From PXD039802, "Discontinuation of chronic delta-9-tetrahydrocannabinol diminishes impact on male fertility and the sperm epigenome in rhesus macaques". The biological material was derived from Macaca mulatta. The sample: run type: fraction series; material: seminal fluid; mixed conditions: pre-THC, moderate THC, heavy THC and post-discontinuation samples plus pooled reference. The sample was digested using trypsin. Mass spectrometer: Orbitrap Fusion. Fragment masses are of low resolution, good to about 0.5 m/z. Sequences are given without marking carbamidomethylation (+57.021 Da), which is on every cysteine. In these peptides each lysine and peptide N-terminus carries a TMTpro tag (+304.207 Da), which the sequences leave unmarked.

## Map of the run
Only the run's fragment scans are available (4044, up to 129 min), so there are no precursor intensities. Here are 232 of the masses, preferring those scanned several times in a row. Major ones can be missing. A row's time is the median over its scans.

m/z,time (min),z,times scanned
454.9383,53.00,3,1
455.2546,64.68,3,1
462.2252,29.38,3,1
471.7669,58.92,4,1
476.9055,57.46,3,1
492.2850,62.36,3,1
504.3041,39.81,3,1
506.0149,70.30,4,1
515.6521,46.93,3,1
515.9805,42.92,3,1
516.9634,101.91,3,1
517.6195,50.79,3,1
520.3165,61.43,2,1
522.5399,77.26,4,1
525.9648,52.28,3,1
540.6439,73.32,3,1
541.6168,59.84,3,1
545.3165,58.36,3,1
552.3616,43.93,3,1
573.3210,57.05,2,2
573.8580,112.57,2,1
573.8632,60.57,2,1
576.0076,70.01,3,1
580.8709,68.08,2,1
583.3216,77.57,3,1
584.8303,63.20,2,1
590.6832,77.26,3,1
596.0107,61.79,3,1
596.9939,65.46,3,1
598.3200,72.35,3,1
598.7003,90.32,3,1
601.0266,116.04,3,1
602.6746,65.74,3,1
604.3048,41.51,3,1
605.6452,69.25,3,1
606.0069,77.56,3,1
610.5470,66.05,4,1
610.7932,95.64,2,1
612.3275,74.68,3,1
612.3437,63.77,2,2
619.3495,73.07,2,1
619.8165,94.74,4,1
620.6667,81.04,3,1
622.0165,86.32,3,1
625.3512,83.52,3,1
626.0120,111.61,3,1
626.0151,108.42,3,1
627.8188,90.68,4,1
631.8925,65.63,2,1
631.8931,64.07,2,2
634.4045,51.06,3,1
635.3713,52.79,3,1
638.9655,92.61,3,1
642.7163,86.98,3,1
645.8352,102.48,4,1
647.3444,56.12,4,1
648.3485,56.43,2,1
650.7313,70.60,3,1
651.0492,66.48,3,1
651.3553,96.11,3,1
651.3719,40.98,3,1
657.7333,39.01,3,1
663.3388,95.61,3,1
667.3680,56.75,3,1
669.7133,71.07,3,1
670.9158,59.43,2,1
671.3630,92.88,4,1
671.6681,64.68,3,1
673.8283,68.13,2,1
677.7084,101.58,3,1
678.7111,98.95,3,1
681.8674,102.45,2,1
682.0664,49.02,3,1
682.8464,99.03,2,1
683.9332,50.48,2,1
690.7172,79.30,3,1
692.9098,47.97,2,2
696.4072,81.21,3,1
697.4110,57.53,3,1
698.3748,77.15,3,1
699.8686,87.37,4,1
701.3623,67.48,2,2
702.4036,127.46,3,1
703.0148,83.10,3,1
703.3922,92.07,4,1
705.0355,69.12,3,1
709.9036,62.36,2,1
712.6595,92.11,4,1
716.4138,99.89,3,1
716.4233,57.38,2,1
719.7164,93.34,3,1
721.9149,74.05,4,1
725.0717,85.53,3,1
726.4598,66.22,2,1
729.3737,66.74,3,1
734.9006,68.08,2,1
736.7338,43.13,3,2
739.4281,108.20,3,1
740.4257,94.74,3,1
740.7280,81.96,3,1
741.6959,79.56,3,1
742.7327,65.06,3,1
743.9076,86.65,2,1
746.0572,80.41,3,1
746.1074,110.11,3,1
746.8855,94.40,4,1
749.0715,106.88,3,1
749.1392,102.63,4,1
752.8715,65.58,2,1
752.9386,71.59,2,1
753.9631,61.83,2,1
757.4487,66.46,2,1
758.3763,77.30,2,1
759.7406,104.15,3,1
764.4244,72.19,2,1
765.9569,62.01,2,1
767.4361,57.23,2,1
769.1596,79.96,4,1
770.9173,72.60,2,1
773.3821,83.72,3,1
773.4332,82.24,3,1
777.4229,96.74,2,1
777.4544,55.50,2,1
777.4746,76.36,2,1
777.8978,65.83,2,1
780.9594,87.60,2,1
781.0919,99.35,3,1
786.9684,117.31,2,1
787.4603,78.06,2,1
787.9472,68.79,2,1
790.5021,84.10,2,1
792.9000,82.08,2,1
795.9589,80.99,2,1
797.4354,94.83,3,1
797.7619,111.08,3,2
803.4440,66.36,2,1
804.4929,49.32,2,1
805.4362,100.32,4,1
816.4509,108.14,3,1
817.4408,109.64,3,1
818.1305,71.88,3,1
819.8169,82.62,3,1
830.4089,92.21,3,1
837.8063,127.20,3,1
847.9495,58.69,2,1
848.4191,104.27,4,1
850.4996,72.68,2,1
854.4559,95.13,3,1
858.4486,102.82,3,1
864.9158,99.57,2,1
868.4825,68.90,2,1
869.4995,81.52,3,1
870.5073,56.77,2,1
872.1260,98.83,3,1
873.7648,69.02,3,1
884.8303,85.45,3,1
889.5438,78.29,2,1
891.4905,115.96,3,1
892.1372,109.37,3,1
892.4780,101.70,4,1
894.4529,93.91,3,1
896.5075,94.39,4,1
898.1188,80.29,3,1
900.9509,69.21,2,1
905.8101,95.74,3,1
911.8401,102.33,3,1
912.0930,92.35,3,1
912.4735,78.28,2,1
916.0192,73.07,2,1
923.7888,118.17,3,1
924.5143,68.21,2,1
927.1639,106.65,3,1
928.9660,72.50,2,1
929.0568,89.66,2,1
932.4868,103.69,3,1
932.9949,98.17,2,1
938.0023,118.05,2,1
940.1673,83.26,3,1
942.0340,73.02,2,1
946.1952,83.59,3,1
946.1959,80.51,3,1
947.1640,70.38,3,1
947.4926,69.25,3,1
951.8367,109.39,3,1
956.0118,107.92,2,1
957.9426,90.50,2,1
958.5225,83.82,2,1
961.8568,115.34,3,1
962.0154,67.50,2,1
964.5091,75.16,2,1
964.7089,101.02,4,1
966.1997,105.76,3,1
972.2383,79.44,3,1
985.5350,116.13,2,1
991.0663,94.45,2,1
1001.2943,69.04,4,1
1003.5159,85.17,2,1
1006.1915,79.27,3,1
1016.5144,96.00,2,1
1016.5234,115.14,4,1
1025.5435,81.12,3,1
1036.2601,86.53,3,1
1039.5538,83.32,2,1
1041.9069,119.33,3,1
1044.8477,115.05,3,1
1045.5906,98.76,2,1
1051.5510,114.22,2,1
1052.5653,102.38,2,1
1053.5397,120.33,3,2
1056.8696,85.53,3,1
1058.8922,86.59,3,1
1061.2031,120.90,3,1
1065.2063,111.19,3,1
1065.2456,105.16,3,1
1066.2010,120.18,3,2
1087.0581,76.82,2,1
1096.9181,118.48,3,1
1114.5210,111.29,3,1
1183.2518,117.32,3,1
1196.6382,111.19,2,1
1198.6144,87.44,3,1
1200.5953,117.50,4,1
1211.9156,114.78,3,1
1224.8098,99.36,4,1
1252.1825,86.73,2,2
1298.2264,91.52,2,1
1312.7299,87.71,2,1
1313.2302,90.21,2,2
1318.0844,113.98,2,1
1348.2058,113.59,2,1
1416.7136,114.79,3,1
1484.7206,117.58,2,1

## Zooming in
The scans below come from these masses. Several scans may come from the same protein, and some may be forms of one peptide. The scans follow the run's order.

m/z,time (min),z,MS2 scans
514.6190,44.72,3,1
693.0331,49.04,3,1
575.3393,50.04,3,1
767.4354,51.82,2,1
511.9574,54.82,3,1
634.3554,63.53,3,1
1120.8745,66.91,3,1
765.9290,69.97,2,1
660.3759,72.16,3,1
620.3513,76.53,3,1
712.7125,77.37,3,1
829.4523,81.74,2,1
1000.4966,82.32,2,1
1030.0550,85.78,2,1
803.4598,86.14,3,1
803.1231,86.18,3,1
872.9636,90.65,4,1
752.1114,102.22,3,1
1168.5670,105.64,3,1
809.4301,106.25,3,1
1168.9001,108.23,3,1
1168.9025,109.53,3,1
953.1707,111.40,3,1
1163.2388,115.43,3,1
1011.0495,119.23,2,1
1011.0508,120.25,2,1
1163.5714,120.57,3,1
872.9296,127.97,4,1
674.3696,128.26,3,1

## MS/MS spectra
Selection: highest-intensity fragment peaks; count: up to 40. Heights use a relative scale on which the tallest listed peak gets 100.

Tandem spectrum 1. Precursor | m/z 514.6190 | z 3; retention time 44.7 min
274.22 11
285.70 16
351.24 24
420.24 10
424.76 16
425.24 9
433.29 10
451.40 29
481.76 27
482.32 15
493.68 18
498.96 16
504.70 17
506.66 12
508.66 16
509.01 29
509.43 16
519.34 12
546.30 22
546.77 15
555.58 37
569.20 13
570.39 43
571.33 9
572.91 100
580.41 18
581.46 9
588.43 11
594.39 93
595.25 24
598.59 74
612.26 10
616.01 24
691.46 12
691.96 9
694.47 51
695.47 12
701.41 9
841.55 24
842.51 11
Labelled peaks: 451.40 y1 | 580.41 y2 | 694.47 y3 | 841.55 y4 | 555.58 y6 2+ | 433.29 b1 | 570.39 b2 | 285.70 b2 2+ | 701.41 b3 | 351.24 b3 2+ | 424.76 b4 2+ | 481.76 b5 2+ | 546.30 b6 2+ or y6-H2O 2+ | 509.01 precursor-H2O 3+ | 571.33 b2 13C | 581.46 y2 13C | 695.47 y3 13C | 842.51 y4 13C
Putative peptide: QHMFNEK
Assignment confidence: 0.99
Next best: none

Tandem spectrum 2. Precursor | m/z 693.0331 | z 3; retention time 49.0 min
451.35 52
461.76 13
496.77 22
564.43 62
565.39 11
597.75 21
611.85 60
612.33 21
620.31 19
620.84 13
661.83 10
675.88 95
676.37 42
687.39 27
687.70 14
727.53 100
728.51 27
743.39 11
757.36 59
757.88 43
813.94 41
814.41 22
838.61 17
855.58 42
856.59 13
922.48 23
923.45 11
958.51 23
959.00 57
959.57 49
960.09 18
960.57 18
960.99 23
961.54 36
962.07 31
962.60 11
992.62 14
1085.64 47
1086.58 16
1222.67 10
Labelled peaks: 451.35 y1 | 564.43 y2 | 727.53 y3 | 855.58 y4 | 992.62 y5 | 496.77 y5 2+ | 922.48 b5 | 461.76 b5 2+ | 1085.64 b6 | 1222.67 b7 | 611.85 b7 2+ | 675.88 b8 2+ | 757.36 b9 2+ | 813.94 b10 2+ | 838.61 y4-NH3 | 687.39 precursor-H2O 3+ | 565.39 y2 13C | 728.51 y3 13C | 856.59 y4 13C | 923.45 b5 13C | 1086.58 b6 13C
Putative peptide: CSQNQYHQYLK
Assignment confidence: 0.99
Next best: none

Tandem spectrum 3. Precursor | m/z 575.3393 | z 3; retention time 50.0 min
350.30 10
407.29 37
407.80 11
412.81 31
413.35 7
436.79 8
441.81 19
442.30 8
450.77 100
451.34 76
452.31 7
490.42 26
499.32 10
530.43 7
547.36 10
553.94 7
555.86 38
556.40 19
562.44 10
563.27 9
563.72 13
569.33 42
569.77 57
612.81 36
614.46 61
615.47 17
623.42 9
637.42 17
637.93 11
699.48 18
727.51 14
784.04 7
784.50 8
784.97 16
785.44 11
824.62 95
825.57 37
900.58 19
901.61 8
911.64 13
Labelled peaks: 451.34 y1 | 614.46 y2 | 727.51 y3 | 824.62 y4 | 412.81 y4 2+ | 911.64 y5 | 562.44 b3 | 699.48 b4 | 350.30 b4 2+ | 407.29 b5 2+ | 900.58 b6 | 450.77 b6 2+ | 499.32 b7 2+ | 555.86 b8 2+ | 637.42 b9 2+ | 441.81 b6-H2O 2+ | 490.42 b7-H2O 2+ | 569.77 precursor-H2O 3+ | 452.31 y1 13C | 615.47 y2 13C | 825.57 y4 13C | 901.61 b6 13C
Putative peptide: VTGHNSPLYK
Assignment confidence: 0.99
Next best: none

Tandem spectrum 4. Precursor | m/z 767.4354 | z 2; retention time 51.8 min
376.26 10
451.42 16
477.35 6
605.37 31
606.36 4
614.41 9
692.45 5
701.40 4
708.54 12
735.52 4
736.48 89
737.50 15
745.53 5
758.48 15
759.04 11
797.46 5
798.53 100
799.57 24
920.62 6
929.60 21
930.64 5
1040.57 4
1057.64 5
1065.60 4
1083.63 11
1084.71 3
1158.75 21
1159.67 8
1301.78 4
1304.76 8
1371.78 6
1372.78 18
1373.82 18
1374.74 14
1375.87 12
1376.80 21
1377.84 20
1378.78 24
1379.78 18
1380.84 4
Labelled peaks: 451.42 y1 | 614.41 y2 | 701.40 y3 | 798.53 y4 | 929.60 y5 | 1057.64 y6 | 1158.75 y7 | 376.26 b1 | 477.35 b2 | 605.37 b3 | 736.48 b4 | 920.62 b6 | 1083.63 b7 | 1040.57 y6-NH3 | 1065.60 b7-H2O | 758.48 precursor-H2O 2+ | 606.36 b3 13C | 737.50 b4 13C | 799.57 y4 13C | 930.64 y5 13C | 1084.71 b7 13C | 1159.67 y7 13C
Putative peptide: ATQMPSYK
Assignment confidence: 0.99
Next best: none

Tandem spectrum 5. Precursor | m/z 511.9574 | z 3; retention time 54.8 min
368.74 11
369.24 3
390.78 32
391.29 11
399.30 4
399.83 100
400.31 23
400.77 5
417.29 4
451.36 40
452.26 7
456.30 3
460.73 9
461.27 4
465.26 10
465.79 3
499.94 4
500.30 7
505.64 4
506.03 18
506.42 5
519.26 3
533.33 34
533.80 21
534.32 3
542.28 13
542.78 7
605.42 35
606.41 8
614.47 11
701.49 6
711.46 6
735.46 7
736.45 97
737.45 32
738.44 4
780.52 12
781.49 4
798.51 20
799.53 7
The same neutral mass as scan 4, in a different charge state, but 3 min later. Recurring here: scan 4's b3, b4, y1, y2, y3 and y4.
Labelled peaks: 451.36 y1 | 614.47 y2 | 701.49 y3 | 798.51 y4 | 399.83 y4 2+ | 465.26 y5 2+ | 605.42 b3 | 736.45 b4 | 368.74 b4 2+ | 417.29 b5 2+ | 460.73 b6 2+ | 542.28 b7 2+ | 780.52 y4-H2O | 533.33 b7-H2O 2+ | 506.03 precursor-H2O 3+ | 452.26 y1 13C | 606.41 b3 13C | 737.45 b4 13C | 799.53 y4 13C
Putative peptide: ATQMPSYK
Assignment confidence: 0.99
Next best: none

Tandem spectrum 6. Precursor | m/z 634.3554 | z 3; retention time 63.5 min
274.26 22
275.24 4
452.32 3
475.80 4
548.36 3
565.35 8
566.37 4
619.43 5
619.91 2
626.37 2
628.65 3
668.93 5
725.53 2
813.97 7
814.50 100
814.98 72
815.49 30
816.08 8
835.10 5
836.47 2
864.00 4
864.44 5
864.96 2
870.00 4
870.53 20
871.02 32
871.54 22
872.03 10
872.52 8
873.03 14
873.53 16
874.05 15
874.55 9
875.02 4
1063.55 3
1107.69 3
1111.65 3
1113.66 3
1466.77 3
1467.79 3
Labelled peaks: 274.26 y2 | 475.80 y5 2+ | 668.93 y8 2+ | 725.53 y9 2+ | 452.32 b1 | 565.35 b2 | 814.50 b8 2+ | 864.00 b9 2+ | 628.65 precursor-H2O 3+ | 566.37 b2 13C
Putative peptide: FLPCEEKDVR
Assignment confidence: 0.99
Next best: none

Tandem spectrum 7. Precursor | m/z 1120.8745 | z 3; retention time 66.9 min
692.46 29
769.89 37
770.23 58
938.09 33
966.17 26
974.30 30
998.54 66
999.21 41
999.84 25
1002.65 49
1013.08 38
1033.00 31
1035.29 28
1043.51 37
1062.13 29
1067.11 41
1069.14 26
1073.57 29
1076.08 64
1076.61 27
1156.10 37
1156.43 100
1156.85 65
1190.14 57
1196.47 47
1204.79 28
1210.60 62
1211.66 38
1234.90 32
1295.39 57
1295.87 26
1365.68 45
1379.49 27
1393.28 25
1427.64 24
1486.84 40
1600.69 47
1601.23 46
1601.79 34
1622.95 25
Labelled peaks: 692.46 y4 | 1210.60 y8 | 1486.84 y10 | 999.84 y14 2+ | 1295.39 y20 2+ | 1622.95 b12 | 938.09 b14 2+ | 1002.65 b15 2+ | 1076.08 b16 2+ | 1204.79 b18 2+ | 1211.66 y8 13C
Putative peptide: MAHQLGHNLGMQHDEFPCTCPSGK
Assignment confidence: 0.90
Next best: none

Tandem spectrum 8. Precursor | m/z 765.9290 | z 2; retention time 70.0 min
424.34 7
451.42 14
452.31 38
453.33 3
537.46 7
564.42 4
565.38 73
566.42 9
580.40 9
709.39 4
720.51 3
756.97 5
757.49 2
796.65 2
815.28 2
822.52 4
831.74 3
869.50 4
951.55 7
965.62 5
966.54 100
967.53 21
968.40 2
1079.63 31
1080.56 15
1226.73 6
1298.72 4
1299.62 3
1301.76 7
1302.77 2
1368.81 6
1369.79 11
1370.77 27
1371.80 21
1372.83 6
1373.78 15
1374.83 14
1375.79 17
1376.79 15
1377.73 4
Labelled peaks: 451.42 y1 | 580.40 y2 | 709.39 y3 | 869.50 y4 | 966.54 y5 | 1079.63 y6 | 452.31 b1 | 565.38 b2 | 822.52 b4 | 951.55 b5 | 424.34 a1 | 537.46 a2 | 756.97 precursor-H2O 2+ | 453.33 b1 13C | 566.42 b2 13C | 967.53 y5 13C
Putative peptide: FLPCEEK
Assignment confidence: 0.99
Next best: none

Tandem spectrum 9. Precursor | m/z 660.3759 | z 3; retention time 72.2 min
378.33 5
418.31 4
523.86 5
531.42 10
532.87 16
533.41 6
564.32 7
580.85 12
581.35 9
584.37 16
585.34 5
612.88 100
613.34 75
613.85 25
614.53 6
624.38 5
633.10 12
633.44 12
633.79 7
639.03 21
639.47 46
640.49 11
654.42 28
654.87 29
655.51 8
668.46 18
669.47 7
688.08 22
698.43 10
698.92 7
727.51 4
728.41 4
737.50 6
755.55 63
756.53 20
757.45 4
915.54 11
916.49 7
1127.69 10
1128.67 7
Labelled peaks: 584.37 y5 | 915.54 y8 | 1127.69 y10 | 564.32 y10 2+ | 612.88 y11 2+ | 418.31 b1 | 531.42 b2 | 668.46 b3 | 755.55 b4 | 378.33 b4 2+ | 532.87 b7 2+ | 698.43 b10 2+ | 737.50 b4-H2O | 523.86 b7-H2O 2+ | 727.51 a4 | 585.34 y5 13C | 669.47 b3 13C | 756.53 b4 13C | 916.49 y8 13C | 1128.67 y10 13C
Putative peptide: LLHSPPDM[+15.9949]LAPLAQR
Assignment confidence: 0.99
Next best: none

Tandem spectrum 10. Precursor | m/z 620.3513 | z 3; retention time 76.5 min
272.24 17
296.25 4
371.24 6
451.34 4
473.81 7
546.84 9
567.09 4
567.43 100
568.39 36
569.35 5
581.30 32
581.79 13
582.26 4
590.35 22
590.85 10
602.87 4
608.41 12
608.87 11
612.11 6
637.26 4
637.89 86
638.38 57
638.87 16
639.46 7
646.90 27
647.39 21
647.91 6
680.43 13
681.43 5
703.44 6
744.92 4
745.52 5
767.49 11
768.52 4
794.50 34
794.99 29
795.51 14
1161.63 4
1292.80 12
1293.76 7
Labelled peaks: 272.24 y2 | 371.24 y3 | 567.43 y5 | 680.43 y6 | 767.49 y7 | 703.44 b4 | 546.84 b8 2+ | 590.35 b9 2+ | 1292.80 b10 | 646.90 b10 2+ | 744.92 b12 2+ | 794.50 b13 2+ | 473.81 b7-H2O 2+ | 1161.63 b9-H2O | 581.30 b9-H2O 2+ | 637.89 b10-H2O 2+ | 568.39 y5 13C | 681.43 y6 13C | 768.52 y7 13C | 1293.76 b10 13C
Putative peptide: GPPFSSSQSIPVVPR
Assignment confidence: 0.90
Next best: none

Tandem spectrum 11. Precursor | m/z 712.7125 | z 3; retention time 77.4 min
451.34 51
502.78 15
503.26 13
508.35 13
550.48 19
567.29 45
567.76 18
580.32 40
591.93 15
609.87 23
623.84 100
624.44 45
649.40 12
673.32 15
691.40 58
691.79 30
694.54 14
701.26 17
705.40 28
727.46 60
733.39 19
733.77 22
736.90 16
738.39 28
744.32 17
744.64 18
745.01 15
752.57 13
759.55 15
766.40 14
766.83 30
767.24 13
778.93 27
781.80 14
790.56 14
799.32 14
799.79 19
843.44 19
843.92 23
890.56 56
Labelled peaks: 451.34 y1 | 580.32 y2 | 727.46 y3 | 890.56 y4 | 744.32 b4 | 623.84 b8 2+ | 705.40 b9 2+ | 778.93 b10 2+ | 843.44 b11 2+ | 567.29 b7 2+ or y6 2+
Putative peptide: AACHLM[+15.9949]ELYFEK
Assignment confidence: 0.99
Next best: none

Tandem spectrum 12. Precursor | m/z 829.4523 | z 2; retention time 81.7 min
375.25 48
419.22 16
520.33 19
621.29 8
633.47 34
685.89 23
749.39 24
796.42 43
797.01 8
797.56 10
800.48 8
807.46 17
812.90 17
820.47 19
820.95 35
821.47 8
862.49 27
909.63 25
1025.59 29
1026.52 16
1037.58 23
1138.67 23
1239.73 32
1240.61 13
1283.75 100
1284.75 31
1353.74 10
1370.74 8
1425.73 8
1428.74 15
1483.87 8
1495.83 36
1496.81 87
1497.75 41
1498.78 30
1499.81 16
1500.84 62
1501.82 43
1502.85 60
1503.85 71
Labelled peaks: 375.25 y3 | 621.29 y5 | 749.39 y6 | 862.49 y7 | 1025.59 y8 | 1138.67 y9 | 1239.73 y10 | 419.22 b1 | 520.33 b2 | 633.47 b3 | 796.42 b4 | 909.63 b5 | 1037.58 b6 | 1283.75 b8 | 1370.74 b9 | 1483.87 b10 | 1353.74 b9-NH3 | 820.47 precursor-H2O 2+ | 1026.52 y8 13C | 1240.61 y10 13C | 1284.75 b8 13C
Putative peptide: NTLYLQMDSLR
Assignment confidence: 0.99
Next best: none

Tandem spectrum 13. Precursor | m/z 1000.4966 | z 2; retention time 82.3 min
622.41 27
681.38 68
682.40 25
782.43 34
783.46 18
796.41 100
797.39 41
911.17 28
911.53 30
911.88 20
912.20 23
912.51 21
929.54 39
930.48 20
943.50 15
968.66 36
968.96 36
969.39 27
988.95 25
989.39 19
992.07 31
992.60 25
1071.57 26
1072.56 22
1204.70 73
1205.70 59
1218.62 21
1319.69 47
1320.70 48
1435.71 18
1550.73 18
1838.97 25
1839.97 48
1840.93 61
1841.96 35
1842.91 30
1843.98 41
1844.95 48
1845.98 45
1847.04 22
Labelled peaks: 622.41 y3 | 782.43 y4 | 929.54 y5 | 1204.70 y7 | 1319.69 y8 | 681.38 b3 | 796.41 b4 | 943.50 b5 | 1071.57 b6 | 1218.62 b7 | 1435.71 b9 | 682.40 b3 13C | 783.46 y4 13C | 797.39 b4 13C | 930.48 y5 13C | 1072.56 b6 13C | 1205.70 y7 13C | 1320.70 y8 13C
Putative peptide: NFDDFQFCGNK
Assignment confidence: 0.99
Next best: none

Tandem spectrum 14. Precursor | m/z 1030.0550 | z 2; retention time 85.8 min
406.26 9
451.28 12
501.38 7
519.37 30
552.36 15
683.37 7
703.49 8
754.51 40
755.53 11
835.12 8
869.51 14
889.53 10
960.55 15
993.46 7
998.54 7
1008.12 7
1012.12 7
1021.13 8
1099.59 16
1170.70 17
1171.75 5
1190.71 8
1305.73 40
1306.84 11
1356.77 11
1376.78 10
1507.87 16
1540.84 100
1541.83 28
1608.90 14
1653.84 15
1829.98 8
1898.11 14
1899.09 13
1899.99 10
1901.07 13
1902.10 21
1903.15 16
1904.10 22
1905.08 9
Labelled peaks: 451.28 y1 | 552.36 y2 | 683.37 y3 | 754.51 y4 | 869.51 y5 | 998.54 y6 | 1099.59 y7 | 1170.70 y8 | 1356.77 y9 | 1540.84 y11 | 1653.84 y12 | 406.26 b1 | 519.37 b2 | 703.49 b4 | 889.53 b5 | 960.55 b6 | 1190.71 b8 | 1305.73 b9 | 1376.78 b10 | 1507.87 b11 | 1608.90 b12 | 501.38 b2-H2O | 1021.13 precursor-H2O 2+ | 755.53 y4 13C | 1171.75 y8 13C | 1306.84 b9 13C | 1541.83 y11 13C
Putative peptide: TLPSWATEDAMTK
Assignment confidence: 0.99
Next best: none

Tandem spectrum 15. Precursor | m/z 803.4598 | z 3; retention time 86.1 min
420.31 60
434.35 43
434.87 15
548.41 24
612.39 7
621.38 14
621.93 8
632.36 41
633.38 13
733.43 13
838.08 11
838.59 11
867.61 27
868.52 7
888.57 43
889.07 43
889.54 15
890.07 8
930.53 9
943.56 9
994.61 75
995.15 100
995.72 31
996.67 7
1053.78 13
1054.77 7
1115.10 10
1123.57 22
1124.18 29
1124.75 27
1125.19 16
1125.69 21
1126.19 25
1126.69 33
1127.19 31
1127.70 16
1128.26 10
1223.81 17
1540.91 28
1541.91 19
Labelled peaks: 548.41 y2 | 867.61 y4 | 1053.78 y6 | 1223.81 y8 | 838.08 y12 2+ | 888.57 y13 2+ | 994.61 y15 2+ | 420.31 b1 | 632.36 b3 | 733.43 b4 | 943.56 b6 | 621.38 b9 2+ | 1540.91 b12 | 930.53 b14 2+ | 434.35 y4 2+ or y1-NH3 | 633.38 b3 13C | 868.52 y4 13C | 1054.77 y6 13C | 1541.91 b12 13C
Putative peptide: DPDTPLLQGIADYRPK isolated at M+1
Assignment confidence: 0.99
Next best: none

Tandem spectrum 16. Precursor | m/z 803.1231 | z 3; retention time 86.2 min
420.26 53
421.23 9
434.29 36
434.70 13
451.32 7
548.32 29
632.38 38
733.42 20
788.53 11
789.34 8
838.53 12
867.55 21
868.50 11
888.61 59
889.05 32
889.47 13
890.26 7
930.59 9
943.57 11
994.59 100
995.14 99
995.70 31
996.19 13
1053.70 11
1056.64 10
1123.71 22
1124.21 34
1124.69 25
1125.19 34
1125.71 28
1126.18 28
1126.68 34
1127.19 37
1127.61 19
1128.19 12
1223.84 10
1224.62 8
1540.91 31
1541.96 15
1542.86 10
Labelled peaks: 451.32 y1 | 548.32 y2 | 867.55 y4 | 1053.70 y6 | 1223.84 y8 | 888.61 y13 2+ | 994.59 y15 2+ | 420.26 b1 | 632.38 b3 | 733.42 b4 | 943.57 b6 | 1056.64 b7 | 1540.91 b12 | 930.59 b14 2+ | 434.29 y4 2+ or y1-NH3 | 421.23 b1 13C | 868.50 y4 13C | 1541.96 b12 13C
Putative peptide: DPDTPLLQGIADYRPK
Assignment confidence: 0.99
Next best: none

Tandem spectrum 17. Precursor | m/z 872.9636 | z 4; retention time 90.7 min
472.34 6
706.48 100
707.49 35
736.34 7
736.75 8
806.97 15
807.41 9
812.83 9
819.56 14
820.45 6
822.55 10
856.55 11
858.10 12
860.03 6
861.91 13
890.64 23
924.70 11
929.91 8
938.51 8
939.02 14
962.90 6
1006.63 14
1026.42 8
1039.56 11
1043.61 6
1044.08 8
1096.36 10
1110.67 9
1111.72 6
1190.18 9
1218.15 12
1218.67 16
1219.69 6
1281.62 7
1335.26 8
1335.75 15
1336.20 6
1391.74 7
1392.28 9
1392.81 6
Labelled peaks: -
Putative peptide: unassigned

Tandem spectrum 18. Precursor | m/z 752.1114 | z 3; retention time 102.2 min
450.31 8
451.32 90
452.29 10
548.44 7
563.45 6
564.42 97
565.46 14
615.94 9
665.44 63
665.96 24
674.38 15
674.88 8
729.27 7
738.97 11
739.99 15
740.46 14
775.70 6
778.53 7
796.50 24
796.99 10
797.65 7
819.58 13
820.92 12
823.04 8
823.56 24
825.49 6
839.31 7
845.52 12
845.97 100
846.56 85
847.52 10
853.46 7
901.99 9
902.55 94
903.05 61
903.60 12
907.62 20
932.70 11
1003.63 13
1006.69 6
Labelled peaks: 451.32 y1 | 564.42 y2 | 778.53 y4 | 907.62 y5 | 1006.69 y6 | 819.58 b5 | 932.70 b6 | 1003.63 b7 | 674.38 b11 2+ | 738.97 b12 2+ | 796.50 b13 2+ | 845.97 b14 2+ | 902.55 b15 2+ | 615.94 b10-H2O 2+ | 665.44 b11-H2O 2+ | 452.29 y1 13C | 565.46 y2 13C
Putative peptide: QSISVLAGSTVEDVLK
Assignment confidence: 0.99
Next best: none

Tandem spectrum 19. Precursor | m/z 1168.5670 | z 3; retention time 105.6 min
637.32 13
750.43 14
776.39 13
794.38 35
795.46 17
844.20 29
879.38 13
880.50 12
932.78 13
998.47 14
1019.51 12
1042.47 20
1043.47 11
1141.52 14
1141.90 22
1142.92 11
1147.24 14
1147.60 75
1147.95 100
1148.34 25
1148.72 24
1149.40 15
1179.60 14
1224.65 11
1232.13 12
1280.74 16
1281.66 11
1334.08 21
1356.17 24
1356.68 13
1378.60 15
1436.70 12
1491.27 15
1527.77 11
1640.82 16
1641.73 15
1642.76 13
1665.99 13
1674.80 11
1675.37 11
Labelled peaks: 637.32 y5 | 750.43 y6 | 879.38 y7 | 1042.47 y8 | 1179.60 y9 | 1436.70 y11 | 1640.82 y13 | 1141.52 y19 2+ | 794.38 b4 | 1019.51 b6 | 1280.74 b9 | 776.39 b4-H2O | 795.46 b4 13C | 1043.47 y8 13C | 1281.66 b9 13C | 1641.73 y13 13C
Putative peptide: ESSWPQGFGQLTQLGM[+15.9949]EQHYELGEYIR
Assignment confidence: 0.90
Next best: none

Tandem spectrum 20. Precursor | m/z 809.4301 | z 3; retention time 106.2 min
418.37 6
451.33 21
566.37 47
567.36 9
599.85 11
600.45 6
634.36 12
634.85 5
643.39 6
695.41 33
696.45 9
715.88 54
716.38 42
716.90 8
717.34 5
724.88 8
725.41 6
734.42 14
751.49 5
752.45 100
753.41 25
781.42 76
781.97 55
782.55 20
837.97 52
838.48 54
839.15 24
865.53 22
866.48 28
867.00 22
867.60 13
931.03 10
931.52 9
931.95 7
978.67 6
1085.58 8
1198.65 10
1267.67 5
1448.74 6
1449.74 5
Labelled peaks: 451.33 y1 | 566.37 y2 | 695.41 y3 | 752.45 y4 | 865.53 y5 | 978.67 y6 | 418.37 b1 | 1085.58 b7 | 1198.65 b8 | 599.85 b8 2+ | 643.39 b9 2+ | 1448.74 b10 | 724.88 b10 2+ | 781.42 b11 2+ | 837.97 b12 2+ | 866.48 b13 2+ | 931.03 b14 2+ | 734.42 y4-H2O | 1267.67 b9-H2O | 634.36 b9-H2O 2+ | 715.88 b10-H2O 2+ | 567.36 y2 13C | 696.45 y3 13C | 753.41 y4 13C | 1449.74 b10 13C
Putative peptide: IYCTGGELSYLLGEDK
Assignment confidence: 0.99
Next best: none

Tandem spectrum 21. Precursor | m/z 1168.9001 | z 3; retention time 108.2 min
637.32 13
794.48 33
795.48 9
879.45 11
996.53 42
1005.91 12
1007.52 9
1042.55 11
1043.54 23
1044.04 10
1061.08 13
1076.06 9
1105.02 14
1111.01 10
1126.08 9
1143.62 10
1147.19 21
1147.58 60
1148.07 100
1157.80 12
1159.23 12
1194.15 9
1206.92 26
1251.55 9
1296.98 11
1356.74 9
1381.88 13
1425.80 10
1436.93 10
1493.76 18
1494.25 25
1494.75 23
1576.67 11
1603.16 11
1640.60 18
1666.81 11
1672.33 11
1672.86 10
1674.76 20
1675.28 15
Labelled peaks: 637.32 y5 | 879.45 y7 | 1042.55 y8 | 1436.93 y11 | 1640.60 y13 | 794.48 b4 | 1493.76 a11 | 795.48 b4 13C
Putative peptide: ESSWPQGFGQLTQLGM[+15.9949]EQHYELGEYIR isolated at M+1
Assignment confidence: 0.45
Next best: ESSWPQGFGQLTQ[+0.9840]LGM[+15.9949]EQHYELGEYIR 0.15; ESSWPQGFGQ[+0.9840]LTQLGM[+15.9949]EQHYELGEYIR 0.15; ESSWPQ[+0.9840]GFGQLTQLGM[+15.9949]EQHYELGEYIR 0.10

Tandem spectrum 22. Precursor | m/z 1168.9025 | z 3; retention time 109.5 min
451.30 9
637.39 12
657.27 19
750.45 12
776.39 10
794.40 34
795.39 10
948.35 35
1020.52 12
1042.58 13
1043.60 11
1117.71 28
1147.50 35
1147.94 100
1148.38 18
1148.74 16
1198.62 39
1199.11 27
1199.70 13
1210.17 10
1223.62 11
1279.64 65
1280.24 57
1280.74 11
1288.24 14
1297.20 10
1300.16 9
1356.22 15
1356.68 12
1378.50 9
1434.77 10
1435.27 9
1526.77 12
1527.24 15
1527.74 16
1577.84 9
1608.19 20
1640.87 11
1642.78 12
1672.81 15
Labelled peaks: 451.30 y3 | 637.39 y5 | 750.45 y6 | 1042.58 y8 | 1640.87 y13 | 794.40 b4 | 1223.62 b8 | 776.39 b4-H2O | 795.39 b4 13C
Putative peptide: ESSWPQGFGQLTQLGM[+15.9949]EQHYELGEYIR isolated at M+1
Assignment confidence: 0.30
Next best: ESSWPQGFGQLTQ[+0.9840]LGM[+15.9949]EQHYELGEYIR 0.20; ESSWPQGFGQ[+0.9840]LTQLGM[+15.9949]EQHYELGEYIR 0.20; ESSWPQGFGQLTQLGM[+15.9949]EQ[+0.9840]HYELGEYIR 0.10

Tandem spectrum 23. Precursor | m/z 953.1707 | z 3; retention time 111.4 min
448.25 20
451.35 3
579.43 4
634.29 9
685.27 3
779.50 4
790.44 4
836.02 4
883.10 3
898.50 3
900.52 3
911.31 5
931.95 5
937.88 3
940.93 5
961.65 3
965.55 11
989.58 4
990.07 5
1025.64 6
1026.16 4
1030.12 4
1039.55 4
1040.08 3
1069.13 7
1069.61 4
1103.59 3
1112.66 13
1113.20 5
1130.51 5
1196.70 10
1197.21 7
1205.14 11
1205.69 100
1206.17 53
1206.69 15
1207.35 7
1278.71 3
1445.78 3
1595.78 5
Labelled peaks: 448.25 y4 | 634.29 y5 | 898.50 y13 2+ | 965.55 b6 | 1278.71 b9 | 1025.64 b13 2+ | 1069.13 b14 2+ | 1112.66 b15 2+ | 1205.69 b16 2+ | 1103.59 b15-H2O 2+ | 1196.70 b16-H2O 2+
Putative peptide: SPIDTFPTDPIKESSWPQGF
Assignment confidence: 0.90
Next best: none

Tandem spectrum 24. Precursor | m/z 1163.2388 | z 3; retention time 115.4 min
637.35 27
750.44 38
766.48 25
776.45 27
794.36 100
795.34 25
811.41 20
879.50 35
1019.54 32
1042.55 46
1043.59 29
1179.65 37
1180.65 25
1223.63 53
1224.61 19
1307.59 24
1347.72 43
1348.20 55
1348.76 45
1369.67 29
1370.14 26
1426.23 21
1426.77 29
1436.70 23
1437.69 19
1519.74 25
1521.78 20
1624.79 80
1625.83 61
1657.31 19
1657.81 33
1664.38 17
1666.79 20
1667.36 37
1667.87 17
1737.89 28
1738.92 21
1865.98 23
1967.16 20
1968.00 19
Against scan 19, the neutral mass is about 15.98 Da lighter. Recurring here: scan 19's b4, b6, y5, y6, y7, y8, y9 and y11. Moved by the same mass: that scan's y13 to 1624.79.
Labelled peaks: 637.35 y5 | 750.44 y6 | 879.50 y7 | 1042.55 y8 | 1179.65 y9 | 1307.59 y10 | 1436.70 y11 | 1624.79 y13 | 1737.89 y14 | 1865.98 y15 | 1347.72 y23 2+ | 794.36 b4 | 1019.54 b6 | 1521.78 b11 | 1369.67 b21 2+ | 1426.23 b22 2+ | 1657.31 b26 2+ | 776.45 b4-H2O | 766.48 a4 | 1223.63 b8 or b19 2+ | 795.34 b4 13C | 1043.59 y8 13C | 1180.65 y9 13C | 1437.69 y11 13C | 1625.83 y13 13C | 1738.92 y14 13C
Putative peptide: ESSWPQGFGQLTQLGMEQHYELGEYIR
Assignment confidence: 0.99
Next best: none

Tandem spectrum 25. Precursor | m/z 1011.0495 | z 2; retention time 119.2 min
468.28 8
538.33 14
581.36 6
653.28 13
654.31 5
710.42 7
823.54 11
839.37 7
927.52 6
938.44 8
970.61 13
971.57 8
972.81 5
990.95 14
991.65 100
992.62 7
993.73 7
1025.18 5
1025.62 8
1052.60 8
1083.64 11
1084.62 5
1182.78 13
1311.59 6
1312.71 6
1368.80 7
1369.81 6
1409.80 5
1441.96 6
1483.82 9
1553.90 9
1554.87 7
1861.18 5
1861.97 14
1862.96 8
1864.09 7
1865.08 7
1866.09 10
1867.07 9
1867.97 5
Labelled peaks: 538.33 y4 | 653.28 y5 | 839.37 y7 | 938.44 y8 | 1311.59 y11 | 1553.90 y13 | 468.28 b1 | 581.36 b2 | 710.42 b3 | 823.54 b4 | 970.61 b5 | 1083.64 b6 | 1182.78 b7 | 1368.80 b9 | 1483.82 b10 | 654.31 y5 13C | 971.57 b5 13C | 1084.62 b6 13C | 1312.71 y11 13C | 1369.81 b9 13C | 1554.87 y13 13C
Putative peptide: YIELFIVADDTVYR
Assignment confidence: 0.99
Next best: none

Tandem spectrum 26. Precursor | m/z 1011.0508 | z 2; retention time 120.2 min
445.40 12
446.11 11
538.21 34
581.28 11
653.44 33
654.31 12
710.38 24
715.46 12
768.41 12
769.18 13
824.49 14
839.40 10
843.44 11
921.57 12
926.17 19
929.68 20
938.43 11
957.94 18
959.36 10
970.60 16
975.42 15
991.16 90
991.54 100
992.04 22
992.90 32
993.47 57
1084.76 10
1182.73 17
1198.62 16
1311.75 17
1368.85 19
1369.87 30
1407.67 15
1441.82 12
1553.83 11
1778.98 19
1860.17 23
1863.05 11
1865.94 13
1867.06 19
Same precursor as scan 25. Shared peaks include scan 25's b7, b9, y4, y5, y7, y8, y11 and y13.
Labelled peaks: 538.21 y4 | 653.44 y5 | 768.41 y6 | 839.40 y7 | 938.43 y8 | 1198.62 y10 | 1311.75 y11 | 1553.83 y13 | 581.28 b2 | 710.38 b3 | 970.60 b5 | 1182.73 b7 | 1368.85 b9 | 654.31 y5 13C
Putative peptide: YIELFIVADDTVYR
Assignment confidence: 0.99
Next best: none

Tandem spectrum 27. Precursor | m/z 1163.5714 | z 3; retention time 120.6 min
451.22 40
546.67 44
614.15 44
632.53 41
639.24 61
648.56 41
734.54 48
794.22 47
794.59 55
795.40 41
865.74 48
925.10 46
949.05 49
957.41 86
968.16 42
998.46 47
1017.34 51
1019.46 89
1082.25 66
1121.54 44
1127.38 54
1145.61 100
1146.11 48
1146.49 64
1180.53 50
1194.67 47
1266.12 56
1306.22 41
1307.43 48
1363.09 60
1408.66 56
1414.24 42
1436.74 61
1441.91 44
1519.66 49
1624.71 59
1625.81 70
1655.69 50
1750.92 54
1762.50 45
Labelled peaks: 451.22 y3 | 1307.43 y10 | 1436.74 y11 | 1624.71 y13 | 794.22 b4 | 1019.46 b6 | 1408.66 b10 | 1750.92 b13 | 1519.66 b24 2+ | 1082.25 b17-H2O 2+ | 1146.11 b18-H2O 2+ | 1625.81 y13 13C
Putative peptide: ESSWPQGFGQLTQLGMEQHYELGEYIR isolated at M+1
Assignment confidence: 0.35
Next best: none

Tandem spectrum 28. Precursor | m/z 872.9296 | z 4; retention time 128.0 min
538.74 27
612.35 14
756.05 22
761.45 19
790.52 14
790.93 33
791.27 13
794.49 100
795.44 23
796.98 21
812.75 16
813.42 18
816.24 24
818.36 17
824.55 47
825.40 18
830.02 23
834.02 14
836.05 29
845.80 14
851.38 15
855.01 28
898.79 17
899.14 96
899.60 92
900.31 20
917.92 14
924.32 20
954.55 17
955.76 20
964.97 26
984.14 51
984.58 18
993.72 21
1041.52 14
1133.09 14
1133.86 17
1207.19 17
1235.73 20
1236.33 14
Labelled peaks: 812.75 y13 2+ | 984.14 y16 2+ | 1133.09 y19 2+ | 756.05 y19 3+ | 899.14 y23 3+ | 794.49 b4 | 795.44 b4 13C
Putative peptide: ESSWPQGFGQLTQLGMEQHYELGEYIR isolated at M+1
Assignment confidence: 0.45
Next best: none

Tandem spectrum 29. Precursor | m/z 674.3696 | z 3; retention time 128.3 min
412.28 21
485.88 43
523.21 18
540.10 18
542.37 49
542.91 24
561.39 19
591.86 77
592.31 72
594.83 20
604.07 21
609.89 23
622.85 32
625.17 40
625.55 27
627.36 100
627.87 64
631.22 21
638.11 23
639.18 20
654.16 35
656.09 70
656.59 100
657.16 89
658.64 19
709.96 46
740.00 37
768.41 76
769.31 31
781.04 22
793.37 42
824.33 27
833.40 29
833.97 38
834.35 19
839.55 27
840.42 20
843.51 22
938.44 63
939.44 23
Same neutral mass as scan 26, in a different charge state, but 8 min later. The peaks in common include scan 26's y6, y7 and y8.
Labelled peaks: 768.41 y6 | 839.55 y7 | 938.44 y8 | 656.59 y11 2+ | 591.86 b7 2+ | 627.36 b8 2+ | 793.37 b11 2+ | 769.31 y6 13C | 939.44 y8 13C
Putative peptide: YIELFIVADDTVYR
Assignment confidence: 0.90
Next best: none

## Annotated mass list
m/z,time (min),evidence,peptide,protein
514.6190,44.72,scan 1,QHMFNEK,Adhesion G-protein coupled receptor G2 (A0A8J8Y8Z3)
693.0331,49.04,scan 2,CSQNQYHQYLK,ADAM7
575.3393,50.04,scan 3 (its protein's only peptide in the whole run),VTGHNSPLYK,CHIT1 (rests on one peptide)
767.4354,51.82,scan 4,ATQMPSYK,ACP3
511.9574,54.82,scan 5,ATQMPSYK,ACP3
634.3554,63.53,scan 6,FLPCEEKDVR,ADAM7
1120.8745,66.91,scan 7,MAHQLGHNLGMQHDEFPCTCPSGK,ADAM7
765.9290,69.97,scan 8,FLPCEEK,ADAM7
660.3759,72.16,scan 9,LLHSPPDM[+15.9949]LAPLAQR,Adhesion G-protein coupled receptor G2 (A0A8J8Y8Z3)
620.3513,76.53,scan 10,GPPFSSSQSIPVVPR,Adhesion G-protein coupled receptor G2 (A0A8J8Y8Z3)
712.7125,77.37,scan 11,AACHLM[+15.9949]ELYFEK,ACP3
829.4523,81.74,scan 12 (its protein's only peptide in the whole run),NTLYLQMDSLR,IGHV3-124 (rests on one peptide)
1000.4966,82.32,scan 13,NFDDFQFCGNK,ADAM7
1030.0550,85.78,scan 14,TLPSWATEDAMTK,ACP3
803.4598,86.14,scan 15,DPDTPLLQGIADYRPK isolated at M+1,TCN2
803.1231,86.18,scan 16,DPDTPLLQGIADYRPK,TCN2
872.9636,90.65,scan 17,not assigned,-
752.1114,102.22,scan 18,QSISVLAGSTVEDVLK,TCN2
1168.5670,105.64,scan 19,ESSWPQGFGQLTQLGM[+15.9949]EQHYELGEYIR,ACP3
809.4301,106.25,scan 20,IYCTGGELSYLLGEDK,ADAM7
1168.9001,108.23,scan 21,ESSWPQGFGQLTQLGM[+15.9949]EQHYELGEYIR isolated at M+1 (only a guess),"ACP3, if the peptide is right"
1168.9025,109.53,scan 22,ESSWPQGFGQLTQLGM[+15.9949]EQHYELGEYIR isolated at M+1 (only a guess),"ACP3, if the peptide is right"
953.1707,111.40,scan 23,SPIDTFPTDPIKESSWPQGF,ACP3
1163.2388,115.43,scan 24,ESSWPQGFGQLTQLGMEQHYELGEYIR,ACP3
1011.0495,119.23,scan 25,YIELFIVADDTVYR,ADAM7
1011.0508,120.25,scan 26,YIELFIVADDTVYR,ADAM7
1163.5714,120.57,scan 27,ESSWPQGFGQLTQLGMEQHYELGEYIR isolated at M+1 (only a guess),"ACP3, if the peptide is right"
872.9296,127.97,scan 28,ESSWPQGFGQLTQLGMEQHYELGEYIR isolated at M+1 (only a guess),"ACP3, if the peptide is right"
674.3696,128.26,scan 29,YIELFIVADDTVYR,ADAM7

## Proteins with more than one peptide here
- Scans 1, 9 and 10: 3 peptides of Adhesion G-protein coupled receptor G2 (EGK_20311, A0A8J8Y8Z3). These scans cover residues 252-266, 408-422 and 984-990 of its 1017 residues.
- Scans 2, 6, 7, 8, 13, 20, 25, 26 and 29: 7 peptides of ADAM metallopeptidase domain 7 (ADAM7, A0A5K1VF20). These scans cover residues 200-213, 333-356, 373-383, 398-408, 546-555 and 559-574 of its 776 residues.
- Scans 4, 5, 11, 14, 19, 23 and 24: 5 peptides of acid phosphatase (ACP3, F7FVP6). These scans cover residues 48-86, 222-234, 274-281 and 311-322 of its 418 residues. Scans 21, 22, 27 and 28 may belong here too.
- Scans 15, 16 and 18: 2 peptides of Transcobalamin-2 (TCN2, F7G1U8). These scans cover residues 345-360 and 400-415 of its 427 residues.